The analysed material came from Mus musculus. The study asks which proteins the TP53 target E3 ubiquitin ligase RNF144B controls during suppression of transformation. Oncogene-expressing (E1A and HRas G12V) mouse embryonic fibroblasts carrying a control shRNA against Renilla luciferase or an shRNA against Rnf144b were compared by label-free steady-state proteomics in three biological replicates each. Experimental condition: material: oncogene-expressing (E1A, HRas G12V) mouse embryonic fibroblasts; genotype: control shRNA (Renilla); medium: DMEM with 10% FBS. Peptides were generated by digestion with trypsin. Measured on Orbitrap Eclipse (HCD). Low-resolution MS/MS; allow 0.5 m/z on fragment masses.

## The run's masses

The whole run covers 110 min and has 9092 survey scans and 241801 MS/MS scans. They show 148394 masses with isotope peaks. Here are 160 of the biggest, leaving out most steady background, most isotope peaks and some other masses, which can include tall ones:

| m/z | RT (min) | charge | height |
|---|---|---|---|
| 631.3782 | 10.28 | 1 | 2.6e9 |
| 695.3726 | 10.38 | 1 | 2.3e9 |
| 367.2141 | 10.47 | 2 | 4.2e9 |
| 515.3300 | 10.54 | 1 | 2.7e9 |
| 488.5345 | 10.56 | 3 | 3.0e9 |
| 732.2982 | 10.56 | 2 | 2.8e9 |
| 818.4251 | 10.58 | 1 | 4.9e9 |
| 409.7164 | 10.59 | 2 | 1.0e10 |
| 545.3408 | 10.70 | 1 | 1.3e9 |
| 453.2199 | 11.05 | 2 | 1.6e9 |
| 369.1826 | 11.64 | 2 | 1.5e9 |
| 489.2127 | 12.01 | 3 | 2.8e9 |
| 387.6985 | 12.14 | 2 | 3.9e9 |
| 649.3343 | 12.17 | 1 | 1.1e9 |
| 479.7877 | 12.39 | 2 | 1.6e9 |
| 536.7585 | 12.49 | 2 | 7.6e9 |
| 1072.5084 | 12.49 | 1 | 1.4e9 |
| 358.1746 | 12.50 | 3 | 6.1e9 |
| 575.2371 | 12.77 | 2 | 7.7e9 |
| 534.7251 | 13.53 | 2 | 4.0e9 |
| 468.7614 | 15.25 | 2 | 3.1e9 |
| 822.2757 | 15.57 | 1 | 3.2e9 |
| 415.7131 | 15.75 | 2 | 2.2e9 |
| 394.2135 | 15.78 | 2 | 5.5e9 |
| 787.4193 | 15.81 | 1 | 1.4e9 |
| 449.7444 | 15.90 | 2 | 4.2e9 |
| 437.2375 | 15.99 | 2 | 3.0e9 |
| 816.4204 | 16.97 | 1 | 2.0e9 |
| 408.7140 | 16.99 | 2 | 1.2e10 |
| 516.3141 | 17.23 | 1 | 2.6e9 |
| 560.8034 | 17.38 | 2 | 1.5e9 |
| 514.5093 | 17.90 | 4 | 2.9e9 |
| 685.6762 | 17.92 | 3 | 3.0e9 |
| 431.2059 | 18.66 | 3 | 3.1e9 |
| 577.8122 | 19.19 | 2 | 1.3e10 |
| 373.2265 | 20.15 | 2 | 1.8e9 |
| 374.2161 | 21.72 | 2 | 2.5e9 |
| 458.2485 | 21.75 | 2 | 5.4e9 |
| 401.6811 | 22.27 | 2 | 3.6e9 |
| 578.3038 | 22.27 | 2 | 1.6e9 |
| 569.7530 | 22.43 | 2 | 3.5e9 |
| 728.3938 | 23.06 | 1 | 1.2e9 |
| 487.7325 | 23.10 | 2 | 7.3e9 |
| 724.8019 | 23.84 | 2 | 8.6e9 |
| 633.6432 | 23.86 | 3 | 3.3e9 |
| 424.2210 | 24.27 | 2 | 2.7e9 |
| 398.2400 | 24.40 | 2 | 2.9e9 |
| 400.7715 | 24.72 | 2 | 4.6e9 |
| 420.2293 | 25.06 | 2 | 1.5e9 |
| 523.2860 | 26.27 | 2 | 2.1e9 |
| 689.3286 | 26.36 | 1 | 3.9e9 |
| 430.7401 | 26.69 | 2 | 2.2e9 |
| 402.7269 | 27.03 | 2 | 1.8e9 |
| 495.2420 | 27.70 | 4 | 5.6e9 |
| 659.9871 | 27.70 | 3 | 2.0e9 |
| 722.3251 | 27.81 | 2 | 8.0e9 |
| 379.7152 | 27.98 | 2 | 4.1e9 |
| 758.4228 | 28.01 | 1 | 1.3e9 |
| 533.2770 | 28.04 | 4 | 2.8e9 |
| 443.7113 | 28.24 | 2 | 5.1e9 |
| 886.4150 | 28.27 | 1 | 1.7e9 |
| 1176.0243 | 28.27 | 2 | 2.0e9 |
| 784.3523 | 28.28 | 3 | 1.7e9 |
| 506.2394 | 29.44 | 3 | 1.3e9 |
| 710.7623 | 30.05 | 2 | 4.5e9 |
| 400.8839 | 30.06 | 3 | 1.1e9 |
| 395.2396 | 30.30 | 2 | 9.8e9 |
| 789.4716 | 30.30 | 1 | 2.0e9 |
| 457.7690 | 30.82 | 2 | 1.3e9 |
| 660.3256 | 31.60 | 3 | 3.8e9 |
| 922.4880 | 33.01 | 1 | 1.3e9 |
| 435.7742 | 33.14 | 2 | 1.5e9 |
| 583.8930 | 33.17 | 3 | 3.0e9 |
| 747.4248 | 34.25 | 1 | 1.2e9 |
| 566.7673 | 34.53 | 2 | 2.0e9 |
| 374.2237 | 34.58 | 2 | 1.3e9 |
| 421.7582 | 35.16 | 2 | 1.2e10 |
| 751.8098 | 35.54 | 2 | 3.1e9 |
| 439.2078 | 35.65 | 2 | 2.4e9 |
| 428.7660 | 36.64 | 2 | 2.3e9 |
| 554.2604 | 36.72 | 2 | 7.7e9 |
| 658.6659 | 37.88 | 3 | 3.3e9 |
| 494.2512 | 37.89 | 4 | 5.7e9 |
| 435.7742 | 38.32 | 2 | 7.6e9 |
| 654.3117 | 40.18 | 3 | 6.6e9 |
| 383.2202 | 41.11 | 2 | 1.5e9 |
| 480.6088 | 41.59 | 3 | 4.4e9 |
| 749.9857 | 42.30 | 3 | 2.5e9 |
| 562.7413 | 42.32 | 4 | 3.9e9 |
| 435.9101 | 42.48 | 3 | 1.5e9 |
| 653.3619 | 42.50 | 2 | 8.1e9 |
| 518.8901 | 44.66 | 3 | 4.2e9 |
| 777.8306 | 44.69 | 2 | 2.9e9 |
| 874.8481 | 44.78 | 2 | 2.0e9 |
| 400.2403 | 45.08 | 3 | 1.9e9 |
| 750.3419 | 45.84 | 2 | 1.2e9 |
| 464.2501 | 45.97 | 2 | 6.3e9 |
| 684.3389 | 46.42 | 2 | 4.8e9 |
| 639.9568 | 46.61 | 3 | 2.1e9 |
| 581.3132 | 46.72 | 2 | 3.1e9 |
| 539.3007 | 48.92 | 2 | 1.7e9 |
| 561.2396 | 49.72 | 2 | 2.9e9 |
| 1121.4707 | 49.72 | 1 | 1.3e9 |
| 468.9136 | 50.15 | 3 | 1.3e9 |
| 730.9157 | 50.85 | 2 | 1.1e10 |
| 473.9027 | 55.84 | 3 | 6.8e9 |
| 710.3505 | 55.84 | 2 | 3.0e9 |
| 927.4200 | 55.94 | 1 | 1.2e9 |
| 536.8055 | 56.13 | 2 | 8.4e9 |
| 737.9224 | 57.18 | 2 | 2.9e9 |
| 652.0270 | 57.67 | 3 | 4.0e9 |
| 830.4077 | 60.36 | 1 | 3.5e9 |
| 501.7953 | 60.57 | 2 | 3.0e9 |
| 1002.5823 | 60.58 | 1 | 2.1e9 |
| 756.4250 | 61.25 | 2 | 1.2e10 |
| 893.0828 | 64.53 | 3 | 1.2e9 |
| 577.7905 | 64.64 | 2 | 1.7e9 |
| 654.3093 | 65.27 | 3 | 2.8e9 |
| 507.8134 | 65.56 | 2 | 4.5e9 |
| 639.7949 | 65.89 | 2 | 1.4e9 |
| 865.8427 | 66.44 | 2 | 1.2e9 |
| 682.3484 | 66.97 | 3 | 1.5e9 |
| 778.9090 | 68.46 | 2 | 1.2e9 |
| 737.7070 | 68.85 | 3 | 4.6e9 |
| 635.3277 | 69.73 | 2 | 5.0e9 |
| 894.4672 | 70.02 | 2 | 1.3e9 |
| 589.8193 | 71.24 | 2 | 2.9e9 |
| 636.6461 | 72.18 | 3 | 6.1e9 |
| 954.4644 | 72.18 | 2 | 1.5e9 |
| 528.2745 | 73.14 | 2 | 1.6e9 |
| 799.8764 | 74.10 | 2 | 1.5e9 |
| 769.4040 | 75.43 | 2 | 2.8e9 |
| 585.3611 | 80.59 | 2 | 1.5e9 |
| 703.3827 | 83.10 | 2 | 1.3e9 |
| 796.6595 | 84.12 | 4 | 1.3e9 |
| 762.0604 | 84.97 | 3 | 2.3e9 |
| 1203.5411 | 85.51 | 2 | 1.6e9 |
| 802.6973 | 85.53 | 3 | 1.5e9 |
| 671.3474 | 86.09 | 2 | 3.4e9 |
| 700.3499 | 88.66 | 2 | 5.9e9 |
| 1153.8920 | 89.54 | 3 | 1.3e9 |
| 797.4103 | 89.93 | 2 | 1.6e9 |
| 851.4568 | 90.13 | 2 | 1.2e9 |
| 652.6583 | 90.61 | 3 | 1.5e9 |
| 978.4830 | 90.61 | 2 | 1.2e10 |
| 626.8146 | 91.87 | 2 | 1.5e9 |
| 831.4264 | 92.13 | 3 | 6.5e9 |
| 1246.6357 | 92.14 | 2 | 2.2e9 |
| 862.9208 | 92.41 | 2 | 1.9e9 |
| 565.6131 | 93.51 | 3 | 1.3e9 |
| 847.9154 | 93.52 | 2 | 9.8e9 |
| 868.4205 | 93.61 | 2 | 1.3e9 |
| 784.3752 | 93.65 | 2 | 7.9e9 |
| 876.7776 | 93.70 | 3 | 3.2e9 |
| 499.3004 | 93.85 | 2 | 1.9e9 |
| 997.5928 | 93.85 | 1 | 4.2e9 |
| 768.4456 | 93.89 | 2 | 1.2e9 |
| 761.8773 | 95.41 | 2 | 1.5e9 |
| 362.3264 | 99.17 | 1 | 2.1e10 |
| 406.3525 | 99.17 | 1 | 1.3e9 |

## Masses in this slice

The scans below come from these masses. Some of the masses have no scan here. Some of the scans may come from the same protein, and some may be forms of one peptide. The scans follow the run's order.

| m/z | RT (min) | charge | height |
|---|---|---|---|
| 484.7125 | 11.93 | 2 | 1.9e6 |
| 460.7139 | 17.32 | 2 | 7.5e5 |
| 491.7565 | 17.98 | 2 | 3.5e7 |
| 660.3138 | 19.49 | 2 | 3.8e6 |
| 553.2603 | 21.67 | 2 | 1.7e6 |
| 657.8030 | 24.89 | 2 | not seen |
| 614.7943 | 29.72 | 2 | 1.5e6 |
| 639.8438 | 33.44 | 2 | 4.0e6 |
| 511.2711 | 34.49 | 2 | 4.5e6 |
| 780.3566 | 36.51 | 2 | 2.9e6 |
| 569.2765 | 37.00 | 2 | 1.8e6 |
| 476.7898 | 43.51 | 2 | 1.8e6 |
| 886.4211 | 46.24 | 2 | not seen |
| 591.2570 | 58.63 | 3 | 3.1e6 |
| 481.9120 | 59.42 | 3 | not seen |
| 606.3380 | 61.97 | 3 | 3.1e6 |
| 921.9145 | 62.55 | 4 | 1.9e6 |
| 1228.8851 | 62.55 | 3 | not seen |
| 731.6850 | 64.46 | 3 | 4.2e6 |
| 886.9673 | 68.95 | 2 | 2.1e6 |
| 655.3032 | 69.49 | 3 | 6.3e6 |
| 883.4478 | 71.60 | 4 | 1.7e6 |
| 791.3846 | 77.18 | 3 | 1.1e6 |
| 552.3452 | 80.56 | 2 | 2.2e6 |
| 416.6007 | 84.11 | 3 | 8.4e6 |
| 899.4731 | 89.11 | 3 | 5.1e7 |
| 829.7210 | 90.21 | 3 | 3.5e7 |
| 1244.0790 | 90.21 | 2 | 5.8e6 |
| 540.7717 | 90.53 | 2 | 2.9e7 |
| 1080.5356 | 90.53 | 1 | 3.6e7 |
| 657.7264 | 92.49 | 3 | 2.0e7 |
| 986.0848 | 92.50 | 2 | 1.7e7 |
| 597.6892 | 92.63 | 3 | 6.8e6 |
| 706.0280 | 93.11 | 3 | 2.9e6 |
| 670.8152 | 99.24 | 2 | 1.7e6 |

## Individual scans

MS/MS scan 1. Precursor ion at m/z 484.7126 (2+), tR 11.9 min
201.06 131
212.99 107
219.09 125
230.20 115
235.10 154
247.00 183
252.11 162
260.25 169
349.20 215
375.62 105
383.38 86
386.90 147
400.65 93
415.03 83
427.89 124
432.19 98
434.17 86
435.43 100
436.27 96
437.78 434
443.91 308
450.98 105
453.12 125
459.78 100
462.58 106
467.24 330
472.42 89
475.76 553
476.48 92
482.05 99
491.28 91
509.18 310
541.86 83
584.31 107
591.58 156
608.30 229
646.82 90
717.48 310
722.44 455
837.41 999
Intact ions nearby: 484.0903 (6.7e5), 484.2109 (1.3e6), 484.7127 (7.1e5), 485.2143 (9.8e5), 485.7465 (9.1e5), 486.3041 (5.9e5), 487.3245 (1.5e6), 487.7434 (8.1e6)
Peptide: MDNVC[+57.0215]TTK
Estimated confidence: 99%
From: Coagulation factor XI (F11, Q91Y47)
Identified fragments: y(7) 837.41, precursor-H2O^2+ 475.76, y(6) 722.44, y(4) 509.18, y(5) 608.30, y(3) 349.20, b(2) 247.00, a(2) 219.09, a(4) 432.19

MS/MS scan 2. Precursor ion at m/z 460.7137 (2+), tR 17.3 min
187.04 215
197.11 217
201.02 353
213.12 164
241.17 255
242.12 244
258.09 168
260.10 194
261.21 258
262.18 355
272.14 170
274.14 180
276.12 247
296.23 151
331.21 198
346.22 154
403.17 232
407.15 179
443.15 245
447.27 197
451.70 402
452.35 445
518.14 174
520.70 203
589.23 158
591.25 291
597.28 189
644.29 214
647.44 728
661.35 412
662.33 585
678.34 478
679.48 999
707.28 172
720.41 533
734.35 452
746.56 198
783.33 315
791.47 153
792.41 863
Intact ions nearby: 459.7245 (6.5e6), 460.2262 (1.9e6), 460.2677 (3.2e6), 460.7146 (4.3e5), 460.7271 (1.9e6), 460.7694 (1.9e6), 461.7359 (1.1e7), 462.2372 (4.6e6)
Peptide: DASEEELK
Estimated confidence: 95%
From: DnaJ homolog subfamily C member 21 (Dnajc21, E9Q8D0)
Identified fragments: y(5) 647.44, y(6) 734.35, b(6) 661.35, precursor-H2O^2+ 451.70, b(4) 403.17, b(2) 187.04, y(2) 260.10, b(3) 274.14, y(4) 518.14

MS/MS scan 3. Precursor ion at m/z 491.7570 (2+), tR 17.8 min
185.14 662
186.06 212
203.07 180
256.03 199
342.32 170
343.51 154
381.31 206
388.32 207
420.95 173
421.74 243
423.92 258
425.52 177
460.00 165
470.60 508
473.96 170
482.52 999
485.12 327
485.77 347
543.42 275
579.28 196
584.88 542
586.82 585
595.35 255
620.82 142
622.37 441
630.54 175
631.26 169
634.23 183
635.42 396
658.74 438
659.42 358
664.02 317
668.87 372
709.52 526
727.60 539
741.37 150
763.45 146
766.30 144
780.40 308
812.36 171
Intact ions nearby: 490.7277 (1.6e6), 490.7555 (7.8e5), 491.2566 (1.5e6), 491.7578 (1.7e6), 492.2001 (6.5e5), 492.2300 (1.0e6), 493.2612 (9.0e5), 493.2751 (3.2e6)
Peptide: DSANIGHLR
Estimated confidence: 99%
From: Intermembrane lipid transfer protein VPS13C (Vps13c, Q8BX70)
Identified fragments: y(4) 482.52, b(2)-H2O 185.14, y(6) 709.52, y(7) 780.40, y(5) 595.35, b(4) 388.32, b(3)-H2O 256.03, b(2) 203.07, y(3) or y(8)-H2O^2+ 425.52, y(7)-NH3 763.45

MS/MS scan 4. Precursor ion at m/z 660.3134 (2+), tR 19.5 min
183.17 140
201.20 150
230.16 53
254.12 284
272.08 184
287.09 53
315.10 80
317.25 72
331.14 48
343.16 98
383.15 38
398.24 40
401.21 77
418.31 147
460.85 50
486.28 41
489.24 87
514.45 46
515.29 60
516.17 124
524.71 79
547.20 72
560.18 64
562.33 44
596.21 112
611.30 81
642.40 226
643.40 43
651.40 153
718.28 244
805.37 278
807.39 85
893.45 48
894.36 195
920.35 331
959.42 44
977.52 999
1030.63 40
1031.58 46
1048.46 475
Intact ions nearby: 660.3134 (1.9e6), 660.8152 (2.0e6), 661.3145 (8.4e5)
Peptide: ISAAGN[+0.9840]SGNESGVR
Estimated confidence: 99%
From: Interferon-induced helicase C domain-containing protein 1 (Ifih1, Q8R5F7)
Identified fragments: y(10) 977.52, y(11) 1048.46, y(9) 920.35, b(3)-H2O 254.12, y(8) 805.37, y(7) 718.28, b(8)-NH3 642.40, b(3) 272.08, precursor-H2O^2+ 651.40, b(2) 201.20, y(4) 418.31, b(2)-H2O 183.17, b(4) 343.16, y(10)^2+ 489.24, a(4) 315.10, y(11)^2+ 524.71, y(4)-NH3 401.21, y(5) 547.20, y(12)^2+ 560.18, b(6) 515.29, y(9)^2+ 460.85, y(3) 331.14, y(10)-H2O 959.42, y(11)-H2O 1030.63, b(5)-NH3 383.15

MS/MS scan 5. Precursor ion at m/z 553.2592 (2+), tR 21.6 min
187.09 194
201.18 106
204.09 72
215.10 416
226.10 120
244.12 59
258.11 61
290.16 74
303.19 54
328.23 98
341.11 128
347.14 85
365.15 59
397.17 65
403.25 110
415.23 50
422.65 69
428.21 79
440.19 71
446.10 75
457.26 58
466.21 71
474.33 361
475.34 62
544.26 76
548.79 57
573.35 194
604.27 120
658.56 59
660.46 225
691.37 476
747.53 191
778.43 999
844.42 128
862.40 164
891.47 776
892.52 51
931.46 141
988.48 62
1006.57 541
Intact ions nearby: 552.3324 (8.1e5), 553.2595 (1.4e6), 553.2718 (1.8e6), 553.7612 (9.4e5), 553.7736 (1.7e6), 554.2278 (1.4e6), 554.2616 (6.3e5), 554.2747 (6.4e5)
Peptide: ENDSSVAIDR
Estimated confidence: 99%
From: DNA-directed RNA polymerase I subunit RPA1 (Polr1a, O35134)
Identified fragments: y(4) 474.33, y(6) 660.46, y(5) 573.35, y(7) 747.53, y(8) 862.40, b(9) 931.46, y(8)-H2O 844.42, b(3)-H2O 341.11, a(6) 604.27, b(2)-H2O 226.10, y(3) 403.25, b(4)-H2O 428.21, precursor-H2O^2+ 544.26, b(4) 446.10, y(2) 290.16, y(4) 13C 475.34, b(2) 244.12, y(4)-NH3 457.26

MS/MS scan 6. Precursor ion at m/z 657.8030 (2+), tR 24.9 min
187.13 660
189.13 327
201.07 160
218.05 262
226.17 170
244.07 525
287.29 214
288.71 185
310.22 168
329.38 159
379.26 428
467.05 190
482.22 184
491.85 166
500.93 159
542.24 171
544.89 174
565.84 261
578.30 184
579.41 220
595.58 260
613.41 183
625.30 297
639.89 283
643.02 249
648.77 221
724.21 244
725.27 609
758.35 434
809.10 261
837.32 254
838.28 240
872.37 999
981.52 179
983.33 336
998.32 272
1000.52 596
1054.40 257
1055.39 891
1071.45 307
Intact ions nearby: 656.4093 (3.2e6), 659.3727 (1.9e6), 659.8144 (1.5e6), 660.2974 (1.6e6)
Peptide: SVGAQNDTYTMK
Estimated confidence: 99%
From: E3 ubiquitin-protein ligase Mdm2 (Mdm2, P23804)
Identified fragments: y(7) 872.37, b(2) 187.13, y(8) 1000.52, b(3) 244.07, y(6) 758.35, y(3) 379.26, y(9) 1071.45, y(5)-H2O 625.30, y(9)-NH3 1054.40, precursor-H2O^2+ 648.77, y(4) 542.24, b(3)-H2O 226.17, y(8)-H2O^2+ 491.85, y(8)^2+ 500.93

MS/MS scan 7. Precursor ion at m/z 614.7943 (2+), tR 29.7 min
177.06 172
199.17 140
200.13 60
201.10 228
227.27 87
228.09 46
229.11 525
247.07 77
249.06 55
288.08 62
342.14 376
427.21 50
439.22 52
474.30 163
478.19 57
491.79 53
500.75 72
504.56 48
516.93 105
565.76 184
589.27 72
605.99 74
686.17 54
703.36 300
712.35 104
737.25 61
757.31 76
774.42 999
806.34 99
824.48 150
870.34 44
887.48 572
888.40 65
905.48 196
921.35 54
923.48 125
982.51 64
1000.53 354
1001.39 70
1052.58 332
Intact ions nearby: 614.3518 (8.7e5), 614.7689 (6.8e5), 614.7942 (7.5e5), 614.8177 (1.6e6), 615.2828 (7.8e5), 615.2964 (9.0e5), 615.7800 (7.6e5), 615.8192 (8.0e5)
Peptide: NIIHGSDSVESA
Estimated confidence: 99%
From: Nucleoside diphosphate kinase B (Nme2, Q01768)
Identified fragments: b(10) 1052.58, b(9)-H2O 905.48, y(2) 177.06, y(5)-H2O 474.30, b(8) 824.48, b(9) 923.48, b(8)-H2O 806.34, precursor-H2O^2+ 605.99, y(6)-H2O 589.27, y(3)-H2O 288.08, b(7) 737.25, b(4) 478.19, y(9)-H2O 870.34

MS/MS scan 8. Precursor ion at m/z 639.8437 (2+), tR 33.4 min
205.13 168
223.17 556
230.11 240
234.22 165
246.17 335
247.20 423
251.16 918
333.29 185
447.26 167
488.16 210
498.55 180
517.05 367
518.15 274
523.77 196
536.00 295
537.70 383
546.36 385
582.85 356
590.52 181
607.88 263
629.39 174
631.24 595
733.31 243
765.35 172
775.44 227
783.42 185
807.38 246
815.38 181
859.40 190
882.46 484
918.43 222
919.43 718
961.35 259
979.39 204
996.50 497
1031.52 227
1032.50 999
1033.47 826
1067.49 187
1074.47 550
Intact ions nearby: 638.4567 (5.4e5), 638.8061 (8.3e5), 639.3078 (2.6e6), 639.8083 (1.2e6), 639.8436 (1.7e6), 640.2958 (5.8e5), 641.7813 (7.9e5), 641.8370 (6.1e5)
Peptide: HIPVVTQGSNVQ
Estimated confidence: 99%
From: Complement C3 (C3, Q2UVX4, Bos taurus), a common contaminant
Identified fragments: b(2) 251.16, b(9) 919.43, precursor-H2O^2+ 631.24, a(2) 223.17, b(5) 546.36, y(2) 246.17, y(7) 733.31, b(7) 775.44, y(8)-NH3 or b(8)-NH3 815.38, b(6)-H2O 629.39, y(4) or b(4) 447.26

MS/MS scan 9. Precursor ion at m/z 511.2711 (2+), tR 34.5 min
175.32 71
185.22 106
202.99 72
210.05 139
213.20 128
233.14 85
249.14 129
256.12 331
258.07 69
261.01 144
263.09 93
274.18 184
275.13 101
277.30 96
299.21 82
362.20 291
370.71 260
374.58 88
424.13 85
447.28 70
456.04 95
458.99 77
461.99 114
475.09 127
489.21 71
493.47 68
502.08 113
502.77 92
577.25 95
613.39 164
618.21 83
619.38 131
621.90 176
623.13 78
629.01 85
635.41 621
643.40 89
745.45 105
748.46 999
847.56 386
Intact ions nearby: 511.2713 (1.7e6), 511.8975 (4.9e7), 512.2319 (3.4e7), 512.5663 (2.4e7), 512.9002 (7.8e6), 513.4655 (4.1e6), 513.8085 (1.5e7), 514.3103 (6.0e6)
Peptide: SSVLC[+57.0215]LSQK
Estimated confidence: 99%
From: Transforming acidic coiled-coil-containing protein 3 (Tacc3, Q9JJ11)
Identified fragments: y(6) 748.46, y(5) 635.41, y(7) 847.56, b(3)-H2O 256.12, y(3) 362.20, b(3) 274.18, y(4) 475.09, y(8)-H2O^2+ 458.99, b(2) 175.32, y(2)-NH3 258.07

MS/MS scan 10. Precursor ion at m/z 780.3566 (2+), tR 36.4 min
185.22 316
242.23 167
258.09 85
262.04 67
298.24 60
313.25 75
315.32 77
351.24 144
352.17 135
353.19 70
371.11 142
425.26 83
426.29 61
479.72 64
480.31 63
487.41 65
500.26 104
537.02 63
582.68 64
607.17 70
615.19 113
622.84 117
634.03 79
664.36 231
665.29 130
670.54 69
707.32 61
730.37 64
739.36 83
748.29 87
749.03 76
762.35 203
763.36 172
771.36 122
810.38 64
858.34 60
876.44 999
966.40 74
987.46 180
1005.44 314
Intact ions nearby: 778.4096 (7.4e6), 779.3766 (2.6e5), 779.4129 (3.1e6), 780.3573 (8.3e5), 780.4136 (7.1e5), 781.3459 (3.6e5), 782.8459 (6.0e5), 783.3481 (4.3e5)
Peptide: LALQEEPDGSEEDK
Estimated confidence: 99%
From: Kinetochore-associated protein 1 (Kntc1, Q8C3Y4)
Identified fragments: y(8) 876.44, b(2) 185.22, y(9) 1005.44, y(6) 664.36, y(7)-NH3 762.35, y(9)-H2O 987.46, y(6) 13C 665.29, precursor-H2O^2+ 771.36, y(11)-H2O^2+ 622.84, y(5) 607.17, y(2) 262.04, y(8)-H2O 858.34, b(3) 298.24

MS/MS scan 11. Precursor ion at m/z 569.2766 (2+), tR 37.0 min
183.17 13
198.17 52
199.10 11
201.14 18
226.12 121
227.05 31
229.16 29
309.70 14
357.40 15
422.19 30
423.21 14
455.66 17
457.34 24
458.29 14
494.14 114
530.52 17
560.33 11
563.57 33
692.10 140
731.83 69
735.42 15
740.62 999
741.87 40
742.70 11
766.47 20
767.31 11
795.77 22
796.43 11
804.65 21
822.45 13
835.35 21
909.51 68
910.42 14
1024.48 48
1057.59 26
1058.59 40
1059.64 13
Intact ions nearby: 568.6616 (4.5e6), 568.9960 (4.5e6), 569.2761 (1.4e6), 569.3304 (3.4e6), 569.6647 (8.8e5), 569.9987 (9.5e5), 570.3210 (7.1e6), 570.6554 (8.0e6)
Peptide: LDSSC[+57.0215]LESVK
Estimated confidence: 90%
From: Denticleless protein homolog (Dtl, Q3TLR7)
Identified fragments: y(8) 909.51, y(9) 1024.48, a(2) 201.14, y(8) 13C 910.42

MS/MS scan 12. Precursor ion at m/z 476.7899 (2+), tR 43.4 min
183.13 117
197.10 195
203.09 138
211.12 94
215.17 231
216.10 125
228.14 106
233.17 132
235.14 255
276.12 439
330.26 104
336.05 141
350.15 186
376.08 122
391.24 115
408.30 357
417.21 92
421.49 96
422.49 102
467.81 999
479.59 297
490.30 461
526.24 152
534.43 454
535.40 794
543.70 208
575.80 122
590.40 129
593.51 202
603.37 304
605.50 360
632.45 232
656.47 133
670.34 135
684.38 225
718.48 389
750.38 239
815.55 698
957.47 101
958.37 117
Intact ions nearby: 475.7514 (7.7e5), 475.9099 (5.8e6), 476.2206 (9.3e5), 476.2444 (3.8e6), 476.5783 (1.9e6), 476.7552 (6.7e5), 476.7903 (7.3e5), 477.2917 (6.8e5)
Peptide: HPLAFVIR
Estimated confidence: 98%
From: Large ribosomal subunit protein uL30-like 1 (Rpl7l1, Q9D8M4)
Identified fragments: precursor-H2O^2+ 467.81, y(7) 815.55, y(4) 534.43, y(6) 718.48, y(5) 605.50, y(7)^2+ 408.30, b(2) 235.14, a(4) 391.24, b(3)-H2O 330.26

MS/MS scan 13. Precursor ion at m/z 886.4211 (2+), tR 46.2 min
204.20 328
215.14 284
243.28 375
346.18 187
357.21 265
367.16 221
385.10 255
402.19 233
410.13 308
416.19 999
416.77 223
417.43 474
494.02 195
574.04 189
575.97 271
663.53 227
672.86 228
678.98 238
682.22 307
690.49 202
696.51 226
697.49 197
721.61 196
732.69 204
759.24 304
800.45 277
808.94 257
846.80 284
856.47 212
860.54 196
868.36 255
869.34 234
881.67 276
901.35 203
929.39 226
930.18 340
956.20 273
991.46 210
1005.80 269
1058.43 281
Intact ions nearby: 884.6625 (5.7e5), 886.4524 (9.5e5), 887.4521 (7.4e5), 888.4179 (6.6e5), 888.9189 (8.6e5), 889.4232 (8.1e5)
Peptide: LENSAQAEEGLDVPDGK
Estimated confidence: 90%
From: E3 ubiquitin-protein ligase Mdm2 (Mdm2, P23804)
Identified fragments: y(4) 416.19, b(2) 243.28, y(2) 204.20, a(2) 215.14, y(10) 1058.43, y(8) 800.45, b(3) 357.21, b(7)-H2O 696.51, y(9) 929.39

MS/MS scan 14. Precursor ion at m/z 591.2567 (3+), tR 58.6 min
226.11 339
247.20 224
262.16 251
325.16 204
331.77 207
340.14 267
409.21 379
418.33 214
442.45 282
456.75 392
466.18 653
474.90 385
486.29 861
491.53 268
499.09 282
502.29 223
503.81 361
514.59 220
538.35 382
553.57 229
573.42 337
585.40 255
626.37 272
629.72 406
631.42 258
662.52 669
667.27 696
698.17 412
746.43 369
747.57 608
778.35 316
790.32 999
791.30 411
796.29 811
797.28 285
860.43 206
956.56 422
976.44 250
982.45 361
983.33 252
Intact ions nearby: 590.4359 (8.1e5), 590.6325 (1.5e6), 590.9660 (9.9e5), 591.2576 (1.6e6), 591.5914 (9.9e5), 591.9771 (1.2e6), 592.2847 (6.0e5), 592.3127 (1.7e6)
Peptide: GGFREDQWEEEFDK
Estimated confidence: 99%
From: Tetratricopeptide repeat protein 4 (Ttc4, Q8R3H9)
Identified fragments: b(7) 790.32, y(6) 796.29, y(5) 667.27, b(7) 13C 791.30, y(4) 538.35, y(3) 409.21, y(7) 982.45, y(6) 13C 797.28, y(7)^2+ 491.53, precursor-H2O^3+ 585.40, y(7) 13C 983.33, y(2) or b(3) 262.16, b(8) 976.44, b(9)^2+ or y(12)^3+ 553.57, b(4) 418.33, b(6)^2+ 331.77

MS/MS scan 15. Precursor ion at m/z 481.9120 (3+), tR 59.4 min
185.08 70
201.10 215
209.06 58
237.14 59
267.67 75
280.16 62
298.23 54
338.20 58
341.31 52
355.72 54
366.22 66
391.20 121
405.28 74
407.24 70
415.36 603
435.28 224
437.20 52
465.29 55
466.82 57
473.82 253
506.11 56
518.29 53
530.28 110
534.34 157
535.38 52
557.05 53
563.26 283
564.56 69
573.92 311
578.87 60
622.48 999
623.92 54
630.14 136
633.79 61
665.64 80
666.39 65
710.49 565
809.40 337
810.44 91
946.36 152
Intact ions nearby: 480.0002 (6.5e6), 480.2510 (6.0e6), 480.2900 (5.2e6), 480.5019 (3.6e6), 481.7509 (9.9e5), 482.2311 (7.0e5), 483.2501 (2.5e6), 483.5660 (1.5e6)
Peptide: SLPSLHVFGDTDR
Estimated confidence: 99%
From: Esterase OVCA2 (Ovca2, Q9D7E3)
Identified fragments: y(11)^2+ 622.48, y(11)^3+ 415.36, y(6) 710.49, y(7) 809.40, y(10)^2+ 573.92, y(5) 563.26, y(8)^2+ 473.82, b(2) 201.10, y(8) 946.36, y(3) 391.20, y(9)^2+ 530.28, y(7) 13C 810.44, y(7)^2+ 405.28, b(3)-H2O 280.16, y(4) 506.11, y(6)^2+ 355.72, b(3) 298.23, b(10)-H2O^2+ 518.29

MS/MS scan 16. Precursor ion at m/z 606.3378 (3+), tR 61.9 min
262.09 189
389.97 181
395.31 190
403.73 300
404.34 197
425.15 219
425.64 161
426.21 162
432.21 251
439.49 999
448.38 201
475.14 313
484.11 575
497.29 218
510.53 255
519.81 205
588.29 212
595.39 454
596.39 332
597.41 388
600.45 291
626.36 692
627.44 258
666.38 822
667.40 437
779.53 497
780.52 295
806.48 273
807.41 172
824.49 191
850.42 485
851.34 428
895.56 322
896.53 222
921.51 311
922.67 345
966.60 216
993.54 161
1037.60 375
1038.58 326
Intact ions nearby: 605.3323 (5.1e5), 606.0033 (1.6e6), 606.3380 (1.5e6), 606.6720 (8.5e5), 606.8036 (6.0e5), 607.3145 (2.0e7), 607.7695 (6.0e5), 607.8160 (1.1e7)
Peptide: GGSRPTAGLVAAARLHPW
Estimated confidence: 80%
Other candidates: something unlisted, probability 20%
From: Glutaminase kidney isoform, mitochondrial (Gls, D3Z7P3), if the peptide is right
Identified fragments: b(8)-H2O 666.38, b(11)^2+ 484.11, y(6) 779.53, y(7) 850.42, b(8)-H2O 13C 667.40, y(8) 921.51, y(6) 13C 780.52, precursor-H2O^3+ 600.45, b(12)^2+ 519.81

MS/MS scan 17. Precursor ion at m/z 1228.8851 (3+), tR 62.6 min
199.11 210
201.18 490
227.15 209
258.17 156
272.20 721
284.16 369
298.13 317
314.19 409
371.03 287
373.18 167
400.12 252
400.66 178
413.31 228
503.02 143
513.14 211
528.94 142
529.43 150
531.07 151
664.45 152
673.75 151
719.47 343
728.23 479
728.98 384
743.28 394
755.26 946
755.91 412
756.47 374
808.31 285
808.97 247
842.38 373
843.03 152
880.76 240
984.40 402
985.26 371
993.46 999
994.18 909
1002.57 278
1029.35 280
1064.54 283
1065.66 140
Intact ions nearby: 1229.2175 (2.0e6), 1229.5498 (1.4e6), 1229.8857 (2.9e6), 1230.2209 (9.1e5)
Peptide: AELVC[+57.0215]LSGPHPVPEAAAPEGSC[+57.0215]PDSGPC[+57.0215]SPEEQPR
Estimated confidence: 90%
From: Esterase OVCA2 (Ovca2, Q9D7E3)
Identified fragments: y(18)^2+ 993.46, y(6) 755.26, y(2) 272.20, b(2) 201.18, y(13)^2+ 728.23, b(3) 314.19, y(7) 842.38, y(14)^2+ 808.31, b(10) or y(20)^2+ 1064.54, y(19)^2+ 1029.35, y(8) 1002.57, y(3) 400.12, b(4) 413.31, y(4) 529.43

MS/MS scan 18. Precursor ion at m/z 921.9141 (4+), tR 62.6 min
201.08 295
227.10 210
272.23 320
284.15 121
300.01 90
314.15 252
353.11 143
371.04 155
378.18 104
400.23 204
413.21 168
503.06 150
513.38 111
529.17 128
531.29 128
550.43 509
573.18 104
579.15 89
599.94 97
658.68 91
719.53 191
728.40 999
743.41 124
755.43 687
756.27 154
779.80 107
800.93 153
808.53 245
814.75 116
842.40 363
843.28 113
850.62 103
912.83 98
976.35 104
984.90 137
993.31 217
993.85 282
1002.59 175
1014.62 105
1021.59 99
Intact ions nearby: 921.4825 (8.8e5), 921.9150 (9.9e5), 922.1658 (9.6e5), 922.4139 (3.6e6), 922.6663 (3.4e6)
Same neutral mass as scan 17, in a different charge state and at about the same time. Recurring here: scan 17's y(2), y(3), y(4), y(6), y(7), y(13)^2+, y(14)^2+ and y(18)^2+.
Peptide: AELVC[+57.0215]LSGPHPVPEAAAPEGSC[+57.0215]PDSGPC[+57.0215]SPEEQPR
Estimated confidence: 99%
From: Esterase OVCA2 (Ovca2, Q9D7E3)
Identified fragments: y(13)^2+ 728.40, y(6) 755.43, y(9)^2+ 550.43, y(7) 842.40, y(2) 272.23, b(2) 201.08, y(18)^2+ 993.85, b(3) 314.15, y(14)^2+ 808.53, y(3) 400.23, b(4) 413.21, y(6) 13C 756.27, y(4) 529.17, y(7) 13C 843.28, b(5) 573.18, b(17)^2+ 850.62

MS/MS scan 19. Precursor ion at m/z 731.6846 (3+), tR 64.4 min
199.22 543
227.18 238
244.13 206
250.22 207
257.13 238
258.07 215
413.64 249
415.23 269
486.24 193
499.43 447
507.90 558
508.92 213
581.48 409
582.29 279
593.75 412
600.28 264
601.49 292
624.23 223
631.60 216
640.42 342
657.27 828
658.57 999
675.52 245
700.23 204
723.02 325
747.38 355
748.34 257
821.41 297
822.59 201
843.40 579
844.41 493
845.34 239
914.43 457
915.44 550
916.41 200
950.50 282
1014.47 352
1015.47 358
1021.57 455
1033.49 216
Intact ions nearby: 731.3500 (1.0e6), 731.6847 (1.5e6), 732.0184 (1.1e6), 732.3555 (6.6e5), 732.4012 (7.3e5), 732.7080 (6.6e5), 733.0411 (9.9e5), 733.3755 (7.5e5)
Peptide: none found

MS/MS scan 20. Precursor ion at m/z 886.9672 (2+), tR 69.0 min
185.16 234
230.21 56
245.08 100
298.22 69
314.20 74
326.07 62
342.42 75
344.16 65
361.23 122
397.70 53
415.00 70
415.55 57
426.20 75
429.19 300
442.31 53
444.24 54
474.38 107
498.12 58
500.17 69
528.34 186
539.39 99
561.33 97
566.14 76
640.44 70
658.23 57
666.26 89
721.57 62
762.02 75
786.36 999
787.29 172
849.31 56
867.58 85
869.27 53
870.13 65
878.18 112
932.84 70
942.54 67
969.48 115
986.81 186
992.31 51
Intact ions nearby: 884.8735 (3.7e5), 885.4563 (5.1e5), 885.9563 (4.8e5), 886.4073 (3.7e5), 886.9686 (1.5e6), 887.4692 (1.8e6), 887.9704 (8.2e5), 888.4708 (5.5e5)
Peptide: AIEDVSGDTVPQSILTK
Estimated confidence: 99%
From: Programmed cell death 6-interacting protein (Pdcd6ip, Q9WU78)
Identified fragments: y(7) 786.36, b(4) 429.19, b(2) 185.16, b(5) 528.34, y(3) 361.23, b(10)-H2O 969.48, precursor-H2O^2+ 878.18, y(4) 474.38, y(5) 561.33, y(8)-H2O 867.58, b(3) 314.20, y(3)-NH3 344.16, y(2)-H2O 230.21

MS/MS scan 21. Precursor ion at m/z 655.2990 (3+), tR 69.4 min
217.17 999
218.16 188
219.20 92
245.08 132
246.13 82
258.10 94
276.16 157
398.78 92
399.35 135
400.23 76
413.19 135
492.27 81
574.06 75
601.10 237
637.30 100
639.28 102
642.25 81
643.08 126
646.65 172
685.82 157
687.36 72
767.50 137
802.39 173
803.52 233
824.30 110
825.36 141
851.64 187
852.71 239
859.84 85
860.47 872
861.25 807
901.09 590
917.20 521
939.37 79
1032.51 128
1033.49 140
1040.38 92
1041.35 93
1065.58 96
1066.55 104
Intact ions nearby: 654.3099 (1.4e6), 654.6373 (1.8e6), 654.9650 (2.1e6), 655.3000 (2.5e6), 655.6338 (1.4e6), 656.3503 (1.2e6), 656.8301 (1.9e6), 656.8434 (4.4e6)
Peptide: MIDAYSHLETFYTDEK with an M+1 precursor
Estimated confidence: 80%
Other candidates: something unlisted, probability 20%
From: Interferon-induced helicase C domain-containing protein 1 (Ifih1, Q8R5F7), if the peptide is right
Identified fragments: a(2) 217.17, y(6) or y(13)^2+ 802.39, y(2) 276.16, b(4)-H2O 413.19, b(2) 245.08, y(8) 1032.51, y(5)-H2O 637.30, y(2)-H2O 258.10, y(14)^2+ 859.84, y(10)^2+ 642.25, y(4) 492.27

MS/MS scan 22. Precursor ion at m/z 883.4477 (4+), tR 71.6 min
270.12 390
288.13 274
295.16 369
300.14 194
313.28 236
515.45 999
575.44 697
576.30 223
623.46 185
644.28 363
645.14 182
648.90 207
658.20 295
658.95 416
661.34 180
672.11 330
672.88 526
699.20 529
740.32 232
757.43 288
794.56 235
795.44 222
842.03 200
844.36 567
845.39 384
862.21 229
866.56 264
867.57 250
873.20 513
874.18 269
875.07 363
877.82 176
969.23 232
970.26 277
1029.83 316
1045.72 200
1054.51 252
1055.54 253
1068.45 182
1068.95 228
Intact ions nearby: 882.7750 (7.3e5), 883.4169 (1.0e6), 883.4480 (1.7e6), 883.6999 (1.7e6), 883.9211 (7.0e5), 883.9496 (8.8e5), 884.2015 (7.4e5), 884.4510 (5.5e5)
Peptide: RQQPIGDASTLQTPTPAPQSIPSDSLSLEPENR
Estimated confidence: 90%
From: CST complex subunit TEN1 (Ten1, Q9D7K2)
Identified fragments: y(4) 515.45, y(7) 844.36, b(13)^2+ 699.20, b(17)-H2O^2+ 873.20, y(7) 13C 845.39, y(5) 644.28, y(6) 757.43, b(8) 866.56, b(10) 1054.51, y(6)-NH3 740.32, y(18)^2+ 969.23, b(5) 623.46, y(5) 13C 645.14, y(20)^2+ 1068.45

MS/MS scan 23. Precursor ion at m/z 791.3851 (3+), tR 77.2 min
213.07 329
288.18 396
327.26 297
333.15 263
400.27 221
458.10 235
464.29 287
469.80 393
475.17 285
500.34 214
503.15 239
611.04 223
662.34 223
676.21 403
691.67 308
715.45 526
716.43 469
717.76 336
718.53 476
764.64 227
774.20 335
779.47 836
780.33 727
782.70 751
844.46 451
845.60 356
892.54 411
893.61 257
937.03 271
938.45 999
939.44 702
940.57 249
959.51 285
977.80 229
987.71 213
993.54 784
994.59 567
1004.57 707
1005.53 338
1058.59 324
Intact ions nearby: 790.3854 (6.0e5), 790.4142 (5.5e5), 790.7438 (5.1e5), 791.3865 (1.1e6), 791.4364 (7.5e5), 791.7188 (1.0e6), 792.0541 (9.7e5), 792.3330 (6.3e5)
Peptide: PRPIPDFDPDSMC[+57.0215]ESQVIIR
Estimated confidence: 90%
From: DNA-directed RNA polymerase I subunit RPA1 (Polr1a, O35134)
Identified fragments: b(8) 938.45, y(8) 1004.57, b(8) 13C 939.44, y(6) 715.45, y(7) 844.46, y(2) 288.18, b(8)^2+ 469.80, y(8) 13C 1005.53, y(12)^2+ 717.76, b(4) 464.29, b(16)^2+ 937.03, b(3)-H2O 333.15, b(17)-H2O^2+ or b(17)-NH3^2+ 977.80, b(13)^2+ 764.64, y(4) 500.34

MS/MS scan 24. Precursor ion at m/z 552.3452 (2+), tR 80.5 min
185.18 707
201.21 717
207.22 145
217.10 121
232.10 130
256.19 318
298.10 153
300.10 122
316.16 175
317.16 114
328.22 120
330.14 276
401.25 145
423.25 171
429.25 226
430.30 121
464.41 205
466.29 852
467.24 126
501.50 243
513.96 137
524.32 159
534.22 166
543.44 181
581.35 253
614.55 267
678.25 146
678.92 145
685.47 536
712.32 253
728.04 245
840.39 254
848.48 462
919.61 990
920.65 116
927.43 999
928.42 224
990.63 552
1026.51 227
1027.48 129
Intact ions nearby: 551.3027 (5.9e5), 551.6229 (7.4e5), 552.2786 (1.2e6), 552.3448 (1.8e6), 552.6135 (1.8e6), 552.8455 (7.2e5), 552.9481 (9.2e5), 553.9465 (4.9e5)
Peptide: IAAYALALLGK
Estimated confidence: 99%
From: Complement C3 (C3, Q2UVX4, Bos taurus), a common contaminant
Identified fragments: y(9) 919.61, b(2) 185.18, y(10) 990.63, y(7) 685.47, y(8) 848.48, b(3) 256.19, y(6) 614.55, y(5) 501.50, precursor-H2O^2+ 543.44, b(4)-H2O 401.25, y(4) 430.30, y(9) 13C 920.65

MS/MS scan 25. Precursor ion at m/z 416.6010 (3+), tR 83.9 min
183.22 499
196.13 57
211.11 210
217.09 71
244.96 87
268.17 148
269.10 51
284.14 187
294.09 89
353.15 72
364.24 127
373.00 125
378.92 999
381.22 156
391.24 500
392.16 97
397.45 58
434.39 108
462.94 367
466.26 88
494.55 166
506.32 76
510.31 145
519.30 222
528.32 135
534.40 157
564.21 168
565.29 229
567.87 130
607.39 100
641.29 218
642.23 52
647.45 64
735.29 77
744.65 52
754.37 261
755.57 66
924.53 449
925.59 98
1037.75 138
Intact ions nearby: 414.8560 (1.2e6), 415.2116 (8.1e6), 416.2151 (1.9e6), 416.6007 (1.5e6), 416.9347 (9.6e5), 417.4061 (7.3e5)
Peptide: LPLGLLLHPFK
Estimated confidence: 99%
From: Protein transport protein Sec24A (Sec24a, Q3U2P1)
Identified fragments: y(10)^3+ 378.92, y(3) 391.24, a(2) 183.22, y(8) 924.53, y(8)^2+ 462.94, y(6) 754.37, y(9)^2+ 519.30, y(5) 641.29, b(2) 211.11, b(4) 381.22, y(4)-H2O or y(9)-H2O^2+ 510.31, y(9) 1037.75, y(4) 528.32, y(10)^2+ 567.87, b(4)-NH3 364.24, y(7)^2+ 434.39, b(6) 607.39, y(8) 13C 925.59, y(3) 13C 392.16, y(2) 294.09, a(4) 353.15, y(6) 13C 755.57, y(3)^2+ 196.13, y(5) 13C 642.23

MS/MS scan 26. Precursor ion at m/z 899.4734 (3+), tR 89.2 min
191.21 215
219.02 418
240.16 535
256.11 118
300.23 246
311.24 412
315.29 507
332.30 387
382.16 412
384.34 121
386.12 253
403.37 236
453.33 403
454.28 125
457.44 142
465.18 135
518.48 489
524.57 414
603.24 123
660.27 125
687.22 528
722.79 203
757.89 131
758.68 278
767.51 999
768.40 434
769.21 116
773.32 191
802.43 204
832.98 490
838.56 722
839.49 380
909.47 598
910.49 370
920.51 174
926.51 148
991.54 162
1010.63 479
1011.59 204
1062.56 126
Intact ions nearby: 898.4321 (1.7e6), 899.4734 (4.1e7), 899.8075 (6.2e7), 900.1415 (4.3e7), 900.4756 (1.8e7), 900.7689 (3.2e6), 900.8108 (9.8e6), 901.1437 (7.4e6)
Peptide: AFLADPSAFAAAAPAAAATTAAPAAAAAPAK
Estimated confidence: 99%
From: Large ribosomal subunit protein uL10 (Rplp0, P14869)
Identified fragments: y(9) 767.51, y(10) 838.56, y(11) 909.47, b(15)^2+ 687.22, y(3) 315.29, b(5) 518.48, y(12) 1010.63, y(9) 13C 768.40, b(2) 219.02, b(3) 332.30, y(10) 13C 839.49, y(11) 13C 910.49, y(4) 386.12, y(7)^2+ 300.23, b(4) 403.37, a(2) 191.21, y(12) 13C 1011.59, b(16)^2+ 722.79, b(8) 773.32, b(9) 920.51, b(10) 991.54, y(5) 457.44, b(17)^2+ 757.89, b(11) 1062.56, y(9)^2+ 384.34

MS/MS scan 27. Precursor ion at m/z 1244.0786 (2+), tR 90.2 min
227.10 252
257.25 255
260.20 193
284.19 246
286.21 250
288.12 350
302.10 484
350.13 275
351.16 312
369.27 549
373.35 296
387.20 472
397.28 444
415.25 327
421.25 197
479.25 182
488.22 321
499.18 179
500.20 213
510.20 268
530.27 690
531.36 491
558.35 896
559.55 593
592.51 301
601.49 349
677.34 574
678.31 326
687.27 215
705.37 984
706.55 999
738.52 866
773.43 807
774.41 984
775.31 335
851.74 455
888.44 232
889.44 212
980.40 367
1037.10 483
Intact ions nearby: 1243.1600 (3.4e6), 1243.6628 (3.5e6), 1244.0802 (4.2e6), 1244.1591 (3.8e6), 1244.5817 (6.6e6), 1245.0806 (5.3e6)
Peptide: EDGILC[+57.0215]C[+57.0215]QGEC[+57.0215]QWLHLDLIK
Estimated confidence: 90%
From: Spermidine synthase (Srm, Q64674)
Identified fragments: y(6) 738.52, b(3) 302.10, y(16)^2+ 1037.10, a(4) 387.20, y(7) 851.74, b(4)-H2O 397.28, y(5) 601.49, b(4) 415.25, y(3) 373.35, b(5)-H2O 510.20, b(2)-H2O 227.10, b(3)-H2O 284.19, a(5) 500.20, y(2) 260.20

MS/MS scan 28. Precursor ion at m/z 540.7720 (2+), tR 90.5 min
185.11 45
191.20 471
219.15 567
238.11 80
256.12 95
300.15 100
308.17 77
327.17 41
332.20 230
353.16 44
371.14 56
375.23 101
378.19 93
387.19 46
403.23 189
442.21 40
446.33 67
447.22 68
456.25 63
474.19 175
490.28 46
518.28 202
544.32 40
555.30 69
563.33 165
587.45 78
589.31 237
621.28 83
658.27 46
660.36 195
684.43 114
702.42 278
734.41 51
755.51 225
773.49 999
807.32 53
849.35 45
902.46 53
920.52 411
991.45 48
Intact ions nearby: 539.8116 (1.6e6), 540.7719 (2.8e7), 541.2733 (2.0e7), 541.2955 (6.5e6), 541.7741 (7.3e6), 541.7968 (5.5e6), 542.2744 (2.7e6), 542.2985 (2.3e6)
Compared with scan 26, the neutral mass is about 1615.87 Da lighter. The peaks in common include scan 26's b(2), b(3), b(4), b(5), b(8) and b(9).
Peptide: AFLADPSAFAA
Estimated confidence: 99%
From: Large ribosomal subunit protein uL10 (Rplp0, P14869)
Identified fragments: b(8) 773.49, b(2) 219.15, a(2) 191.20, b(9) 920.52, b(7) 702.42, b(3) 332.20, b(8)-H2O 755.51, b(5) 518.28, y(7)-H2O 660.36, b(4) 403.23, y(6) 563.33, b(7)-H2O 684.43, a(4) 375.23, a(6) 587.45, y(3) 308.17, b(9)-H2O 902.46, a(5) 490.28

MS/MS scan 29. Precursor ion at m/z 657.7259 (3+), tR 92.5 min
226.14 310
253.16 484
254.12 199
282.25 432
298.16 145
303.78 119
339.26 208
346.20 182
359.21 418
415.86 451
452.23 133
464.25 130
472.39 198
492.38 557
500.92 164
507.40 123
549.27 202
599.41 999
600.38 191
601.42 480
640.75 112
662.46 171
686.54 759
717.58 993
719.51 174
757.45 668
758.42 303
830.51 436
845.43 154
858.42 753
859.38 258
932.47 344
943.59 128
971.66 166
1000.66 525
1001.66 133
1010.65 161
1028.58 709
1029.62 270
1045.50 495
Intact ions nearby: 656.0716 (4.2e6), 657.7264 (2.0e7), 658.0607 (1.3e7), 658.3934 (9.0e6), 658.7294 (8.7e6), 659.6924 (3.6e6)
Peptide: PAIPLPQILGLTASPGVGAAK
Estimated confidence: 99%
From: Interferon-induced helicase C domain-containing protein 1 (Ifih1, Q8R5F7)
Identified fragments: y(7) 599.41, b(7) 717.58, y(8) 686.54, y(10) 858.42, y(12) 1028.58, y(9) 757.45, b(5) 492.38, b(10) 1000.66, b(8) 830.51, b(3) 282.25, y(9) 13C 758.42, y(12) 13C 1029.62, y(10) 13C 859.38, b(9)^2+ 472.39, y(7) 13C 600.38, y(4) 346.20, y(11) 971.66, b(10)^2+ 500.92, y(12)-H2O 1010.65, y(18)^2+ 845.43, b(10) 13C 1001.66, b(9) 943.59

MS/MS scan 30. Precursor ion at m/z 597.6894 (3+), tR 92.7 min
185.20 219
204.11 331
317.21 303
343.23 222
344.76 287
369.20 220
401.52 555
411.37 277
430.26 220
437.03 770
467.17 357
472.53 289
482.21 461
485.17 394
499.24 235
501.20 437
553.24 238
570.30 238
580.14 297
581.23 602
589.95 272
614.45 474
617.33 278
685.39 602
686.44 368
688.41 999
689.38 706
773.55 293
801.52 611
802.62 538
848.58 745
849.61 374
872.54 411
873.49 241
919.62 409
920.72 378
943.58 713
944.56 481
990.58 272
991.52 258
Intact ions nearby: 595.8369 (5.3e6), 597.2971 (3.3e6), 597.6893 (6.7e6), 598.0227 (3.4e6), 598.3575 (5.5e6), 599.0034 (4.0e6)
Relative to scan 24, this peptide measures about 687.37 Da heavier. Shared peaks include scan 24's y(4), y(6), y(7), y(8), y(9) and y(10). Moved by the same mass: scan 24's b(2) to 872.54 (b(8) here), b(3) to 943.58 (b(9) here).
Peptide: RPYTVAIAAYALALLGK
Estimated confidence: 99%
From: Complement C3 (C3, Q2UVX4, Bos taurus), a common contaminant
Identified fragments: b(6) 688.41, b(8)^2+ 437.03, y(8) 848.58, b(9) 943.58, b(7) 801.52, y(7) 685.39, b(7)^2+ 401.52, b(9) 13C 944.56, y(6) 614.45, b(8) 872.54, y(9) 919.62, y(8) 13C 849.61, y(2) 204.11, y(3) 317.21, a(7) 773.55, b(9)^2+ 472.53, b(6)^2+ 344.76, b(5) 617.33, y(10) 990.58, b(8) 13C 873.49, y(7)^2+ 343.23, y(4) 430.26

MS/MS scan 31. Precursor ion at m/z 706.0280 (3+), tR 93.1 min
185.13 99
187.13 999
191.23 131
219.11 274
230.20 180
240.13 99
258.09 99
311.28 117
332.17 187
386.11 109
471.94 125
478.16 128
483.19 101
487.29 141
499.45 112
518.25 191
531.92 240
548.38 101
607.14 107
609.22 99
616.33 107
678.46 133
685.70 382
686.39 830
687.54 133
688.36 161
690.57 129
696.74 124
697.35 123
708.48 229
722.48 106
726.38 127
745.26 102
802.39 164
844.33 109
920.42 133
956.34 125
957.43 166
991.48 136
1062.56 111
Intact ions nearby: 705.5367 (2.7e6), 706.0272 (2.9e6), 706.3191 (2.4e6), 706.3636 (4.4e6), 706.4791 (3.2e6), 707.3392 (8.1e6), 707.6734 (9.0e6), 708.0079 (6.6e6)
Against scan 26, this peptide measures about 580.34 Da lighter. Shared peaks include that scan's b(2), b(3), b(5), b(9), b(10), b(11) and b(16)^2+. Shifted by that mass: that scan's y(9) to 187.13 (y(2) here), y(10) to 258.09 (y(3) here).
Peptide: AFLADPSAFAAAAPAAAATTAAPA
Estimated confidence: 90%
From: Large ribosomal subunit protein uL10 (Rplp0, P14869)
Identified fragments: y(2) 187.13, b(15)^2+ 686.39, b(2) 219.11, b(11)^2+ 531.92, b(5) 518.25, b(3) 332.17, b(10) 991.48, b(9) 920.42, y(9)-H2O 726.38, b(11) 1062.56, b(16)^2+ 722.48, y(3) 258.09, y(3)-H2O 240.13

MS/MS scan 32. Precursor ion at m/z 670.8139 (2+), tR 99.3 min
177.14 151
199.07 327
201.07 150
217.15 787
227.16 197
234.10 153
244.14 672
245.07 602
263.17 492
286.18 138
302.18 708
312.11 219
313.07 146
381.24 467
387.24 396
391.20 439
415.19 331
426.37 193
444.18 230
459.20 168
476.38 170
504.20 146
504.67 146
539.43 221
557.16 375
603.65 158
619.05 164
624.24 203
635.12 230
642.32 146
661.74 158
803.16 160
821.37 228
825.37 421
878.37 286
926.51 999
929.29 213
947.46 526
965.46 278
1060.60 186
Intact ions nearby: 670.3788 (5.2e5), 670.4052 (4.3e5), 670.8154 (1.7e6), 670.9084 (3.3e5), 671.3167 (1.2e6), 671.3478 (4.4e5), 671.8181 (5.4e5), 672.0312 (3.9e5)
Peptide: DGAFLMDAGSLLM
Estimated confidence: 99%
From: Protein transport protein Sec24A (Sec24a, Q3U2P1)
Identified fragments: b(3) 244.14, b(10)-H2O 947.46, y(2) 263.17, b(4) 391.20, b(9) 878.37, b(10) 965.46, b(8) 821.37, b(11)-H2O 1060.60, precursor-H2O^2+ 661.74, b(5) 504.20

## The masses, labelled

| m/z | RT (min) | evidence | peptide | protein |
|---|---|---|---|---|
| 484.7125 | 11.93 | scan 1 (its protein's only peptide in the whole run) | MDNVC[+57.0215]TTK | F11 (rests on one peptide) |
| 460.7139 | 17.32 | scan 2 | DASEEELK | Dnajc21 |
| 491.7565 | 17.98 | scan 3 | DSANIGHLR | Vps13c |
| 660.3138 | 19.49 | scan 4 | ISAAGN[+0.9840]SGNESGVR | Ifih1 |
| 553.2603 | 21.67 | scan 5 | ENDSSVAIDR | Polr1a |
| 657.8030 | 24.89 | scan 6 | SVGAQNDTYTMK | Mdm2 |
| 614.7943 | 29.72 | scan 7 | NIIHGSDSVESA | Nme2 |
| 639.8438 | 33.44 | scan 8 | HIPVVTQGSNVQ | C3 of Bos taurus, a contaminant |
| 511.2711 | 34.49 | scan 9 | SSVLC[+57.0215]LSQK | Tacc3 |
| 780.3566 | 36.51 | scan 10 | LALQEEPDGSEEDK | Kntc1 |
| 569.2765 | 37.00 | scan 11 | LDSSC[+57.0215]LESVK | Dtl |
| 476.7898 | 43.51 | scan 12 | HPLAFVIR | Rpl7l1 |
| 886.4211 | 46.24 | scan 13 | LENSAQAEEGLDVPDGK | Mdm2 |
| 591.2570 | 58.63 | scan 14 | GGFREDQWEEEFDK | Ttc4 |
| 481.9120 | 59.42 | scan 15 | SLPSLHVFGDTDR | Ovca2 |
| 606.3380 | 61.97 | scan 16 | GGSRPTAGLVAAARLHPW (uncertain) | Gls, if the peptide is right |
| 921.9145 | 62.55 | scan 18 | AELVC[+57.0215]LSGPHPVPEAAAPEGSC[+57.0215]PDSGPC[+57.0215]SPEEQPR | Ovca2 |
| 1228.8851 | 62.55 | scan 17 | AELVC[+57.0215]LSGPHPVPEAAAPEGSC[+57.0215]PDSGPC[+57.0215]SPEEQPR | Ovca2 |
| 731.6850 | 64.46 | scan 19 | not assigned | - |
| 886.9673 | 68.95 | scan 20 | AIEDVSGDTVPQSILTK | Pdcd6ip |
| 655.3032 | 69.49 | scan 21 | MIDAYSHLETFYTDEK with an M+1 precursor (uncertain) | Ifih1, if the peptide is right |
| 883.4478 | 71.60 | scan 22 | RQQPIGDASTLQTPTPAPQSIPSDSLSLEPENR | Ten1 |
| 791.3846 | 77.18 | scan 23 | PRPIPDFDPDSMC[+57.0215]ESQVIIR | Polr1a |
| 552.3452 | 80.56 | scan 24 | IAAYALALLGK | C3 of Bos taurus, a contaminant |
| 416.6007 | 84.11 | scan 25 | LPLGLLLHPFK | Sec24a |
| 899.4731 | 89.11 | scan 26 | AFLADPSAFAAAAPAAAATTAAPAAAAAPAK | Rplp0 |
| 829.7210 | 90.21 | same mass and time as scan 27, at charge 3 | EDGILC[+57.0215]C[+57.0215]QGEC[+57.0215]QWLHLDLIK | Srm |
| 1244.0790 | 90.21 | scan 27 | EDGILC[+57.0215]C[+57.0215]QGEC[+57.0215]QWLHLDLIK | Srm |
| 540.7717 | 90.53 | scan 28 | AFLADPSAFAA | Rplp0 |
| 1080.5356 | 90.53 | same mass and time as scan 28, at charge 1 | AFLADPSAFAA | Rplp0 |
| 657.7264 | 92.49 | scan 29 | PAIPLPQILGLTASPGVGAAK | Ifih1 |
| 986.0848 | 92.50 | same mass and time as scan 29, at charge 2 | PAIPLPQILGLTASPGVGAAK | Ifih1 |
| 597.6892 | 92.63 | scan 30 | RPYTVAIAAYALALLGK | C3 of Bos taurus, a contaminant |
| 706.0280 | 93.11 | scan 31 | AFLADPSAFAAAAPAAAATTAAPA | Rplp0 |
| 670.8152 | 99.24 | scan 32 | DGAFLMDAGSLLM | Sec24a |

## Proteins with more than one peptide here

- Scans 4 and 29: 2 peptides of Interferon-induced helicase C domain-containing protein 1 (Ifih1, Q8R5F7). These scans cover residues 152-165 and 478-498 of its 1025 residues. Scan 21 may belong here too.
- Scans 5 and 23: 2 peptides of DNA-directed RNA polymerase I subunit RPA1 (Polr1a, O35134). These scans cover residues 370-379 and 728-747 of its 1717 residues.
- Scans 6 and 13: 2 peptides of E3 ubiquitin-protein ligase Mdm2 (Mdm2, P23804). These scans cover residues 40-51 and 345-361 of its 489 residues.
- Scans 8, 24 and 30: 3 peptides of Complement C3 (C3, Q2UVX4, Bos taurus), a common contaminant. These scans cover residues 385-396 and 1184-1200 of its 1661 residues.
- Scans 15, 17 and 18: 2 peptides of Esterase OVCA2 (Ovca2, Q9D7E3). These scans cover residues 37-71 and 166-178 of its 225 residues.
- Scans 25 and 32: 2 peptides of Protein transport protein Sec24A (Sec24a, Q3U2P1). These scans cover residues 402-412 and 978-990 of its 1090 residues.
- Scans 26, 28 and 31: 3 peptides of Large ribosomal subunit protein uL10 (Rplp0, P14869). These scans cover residues 267-297 of its 317 residues.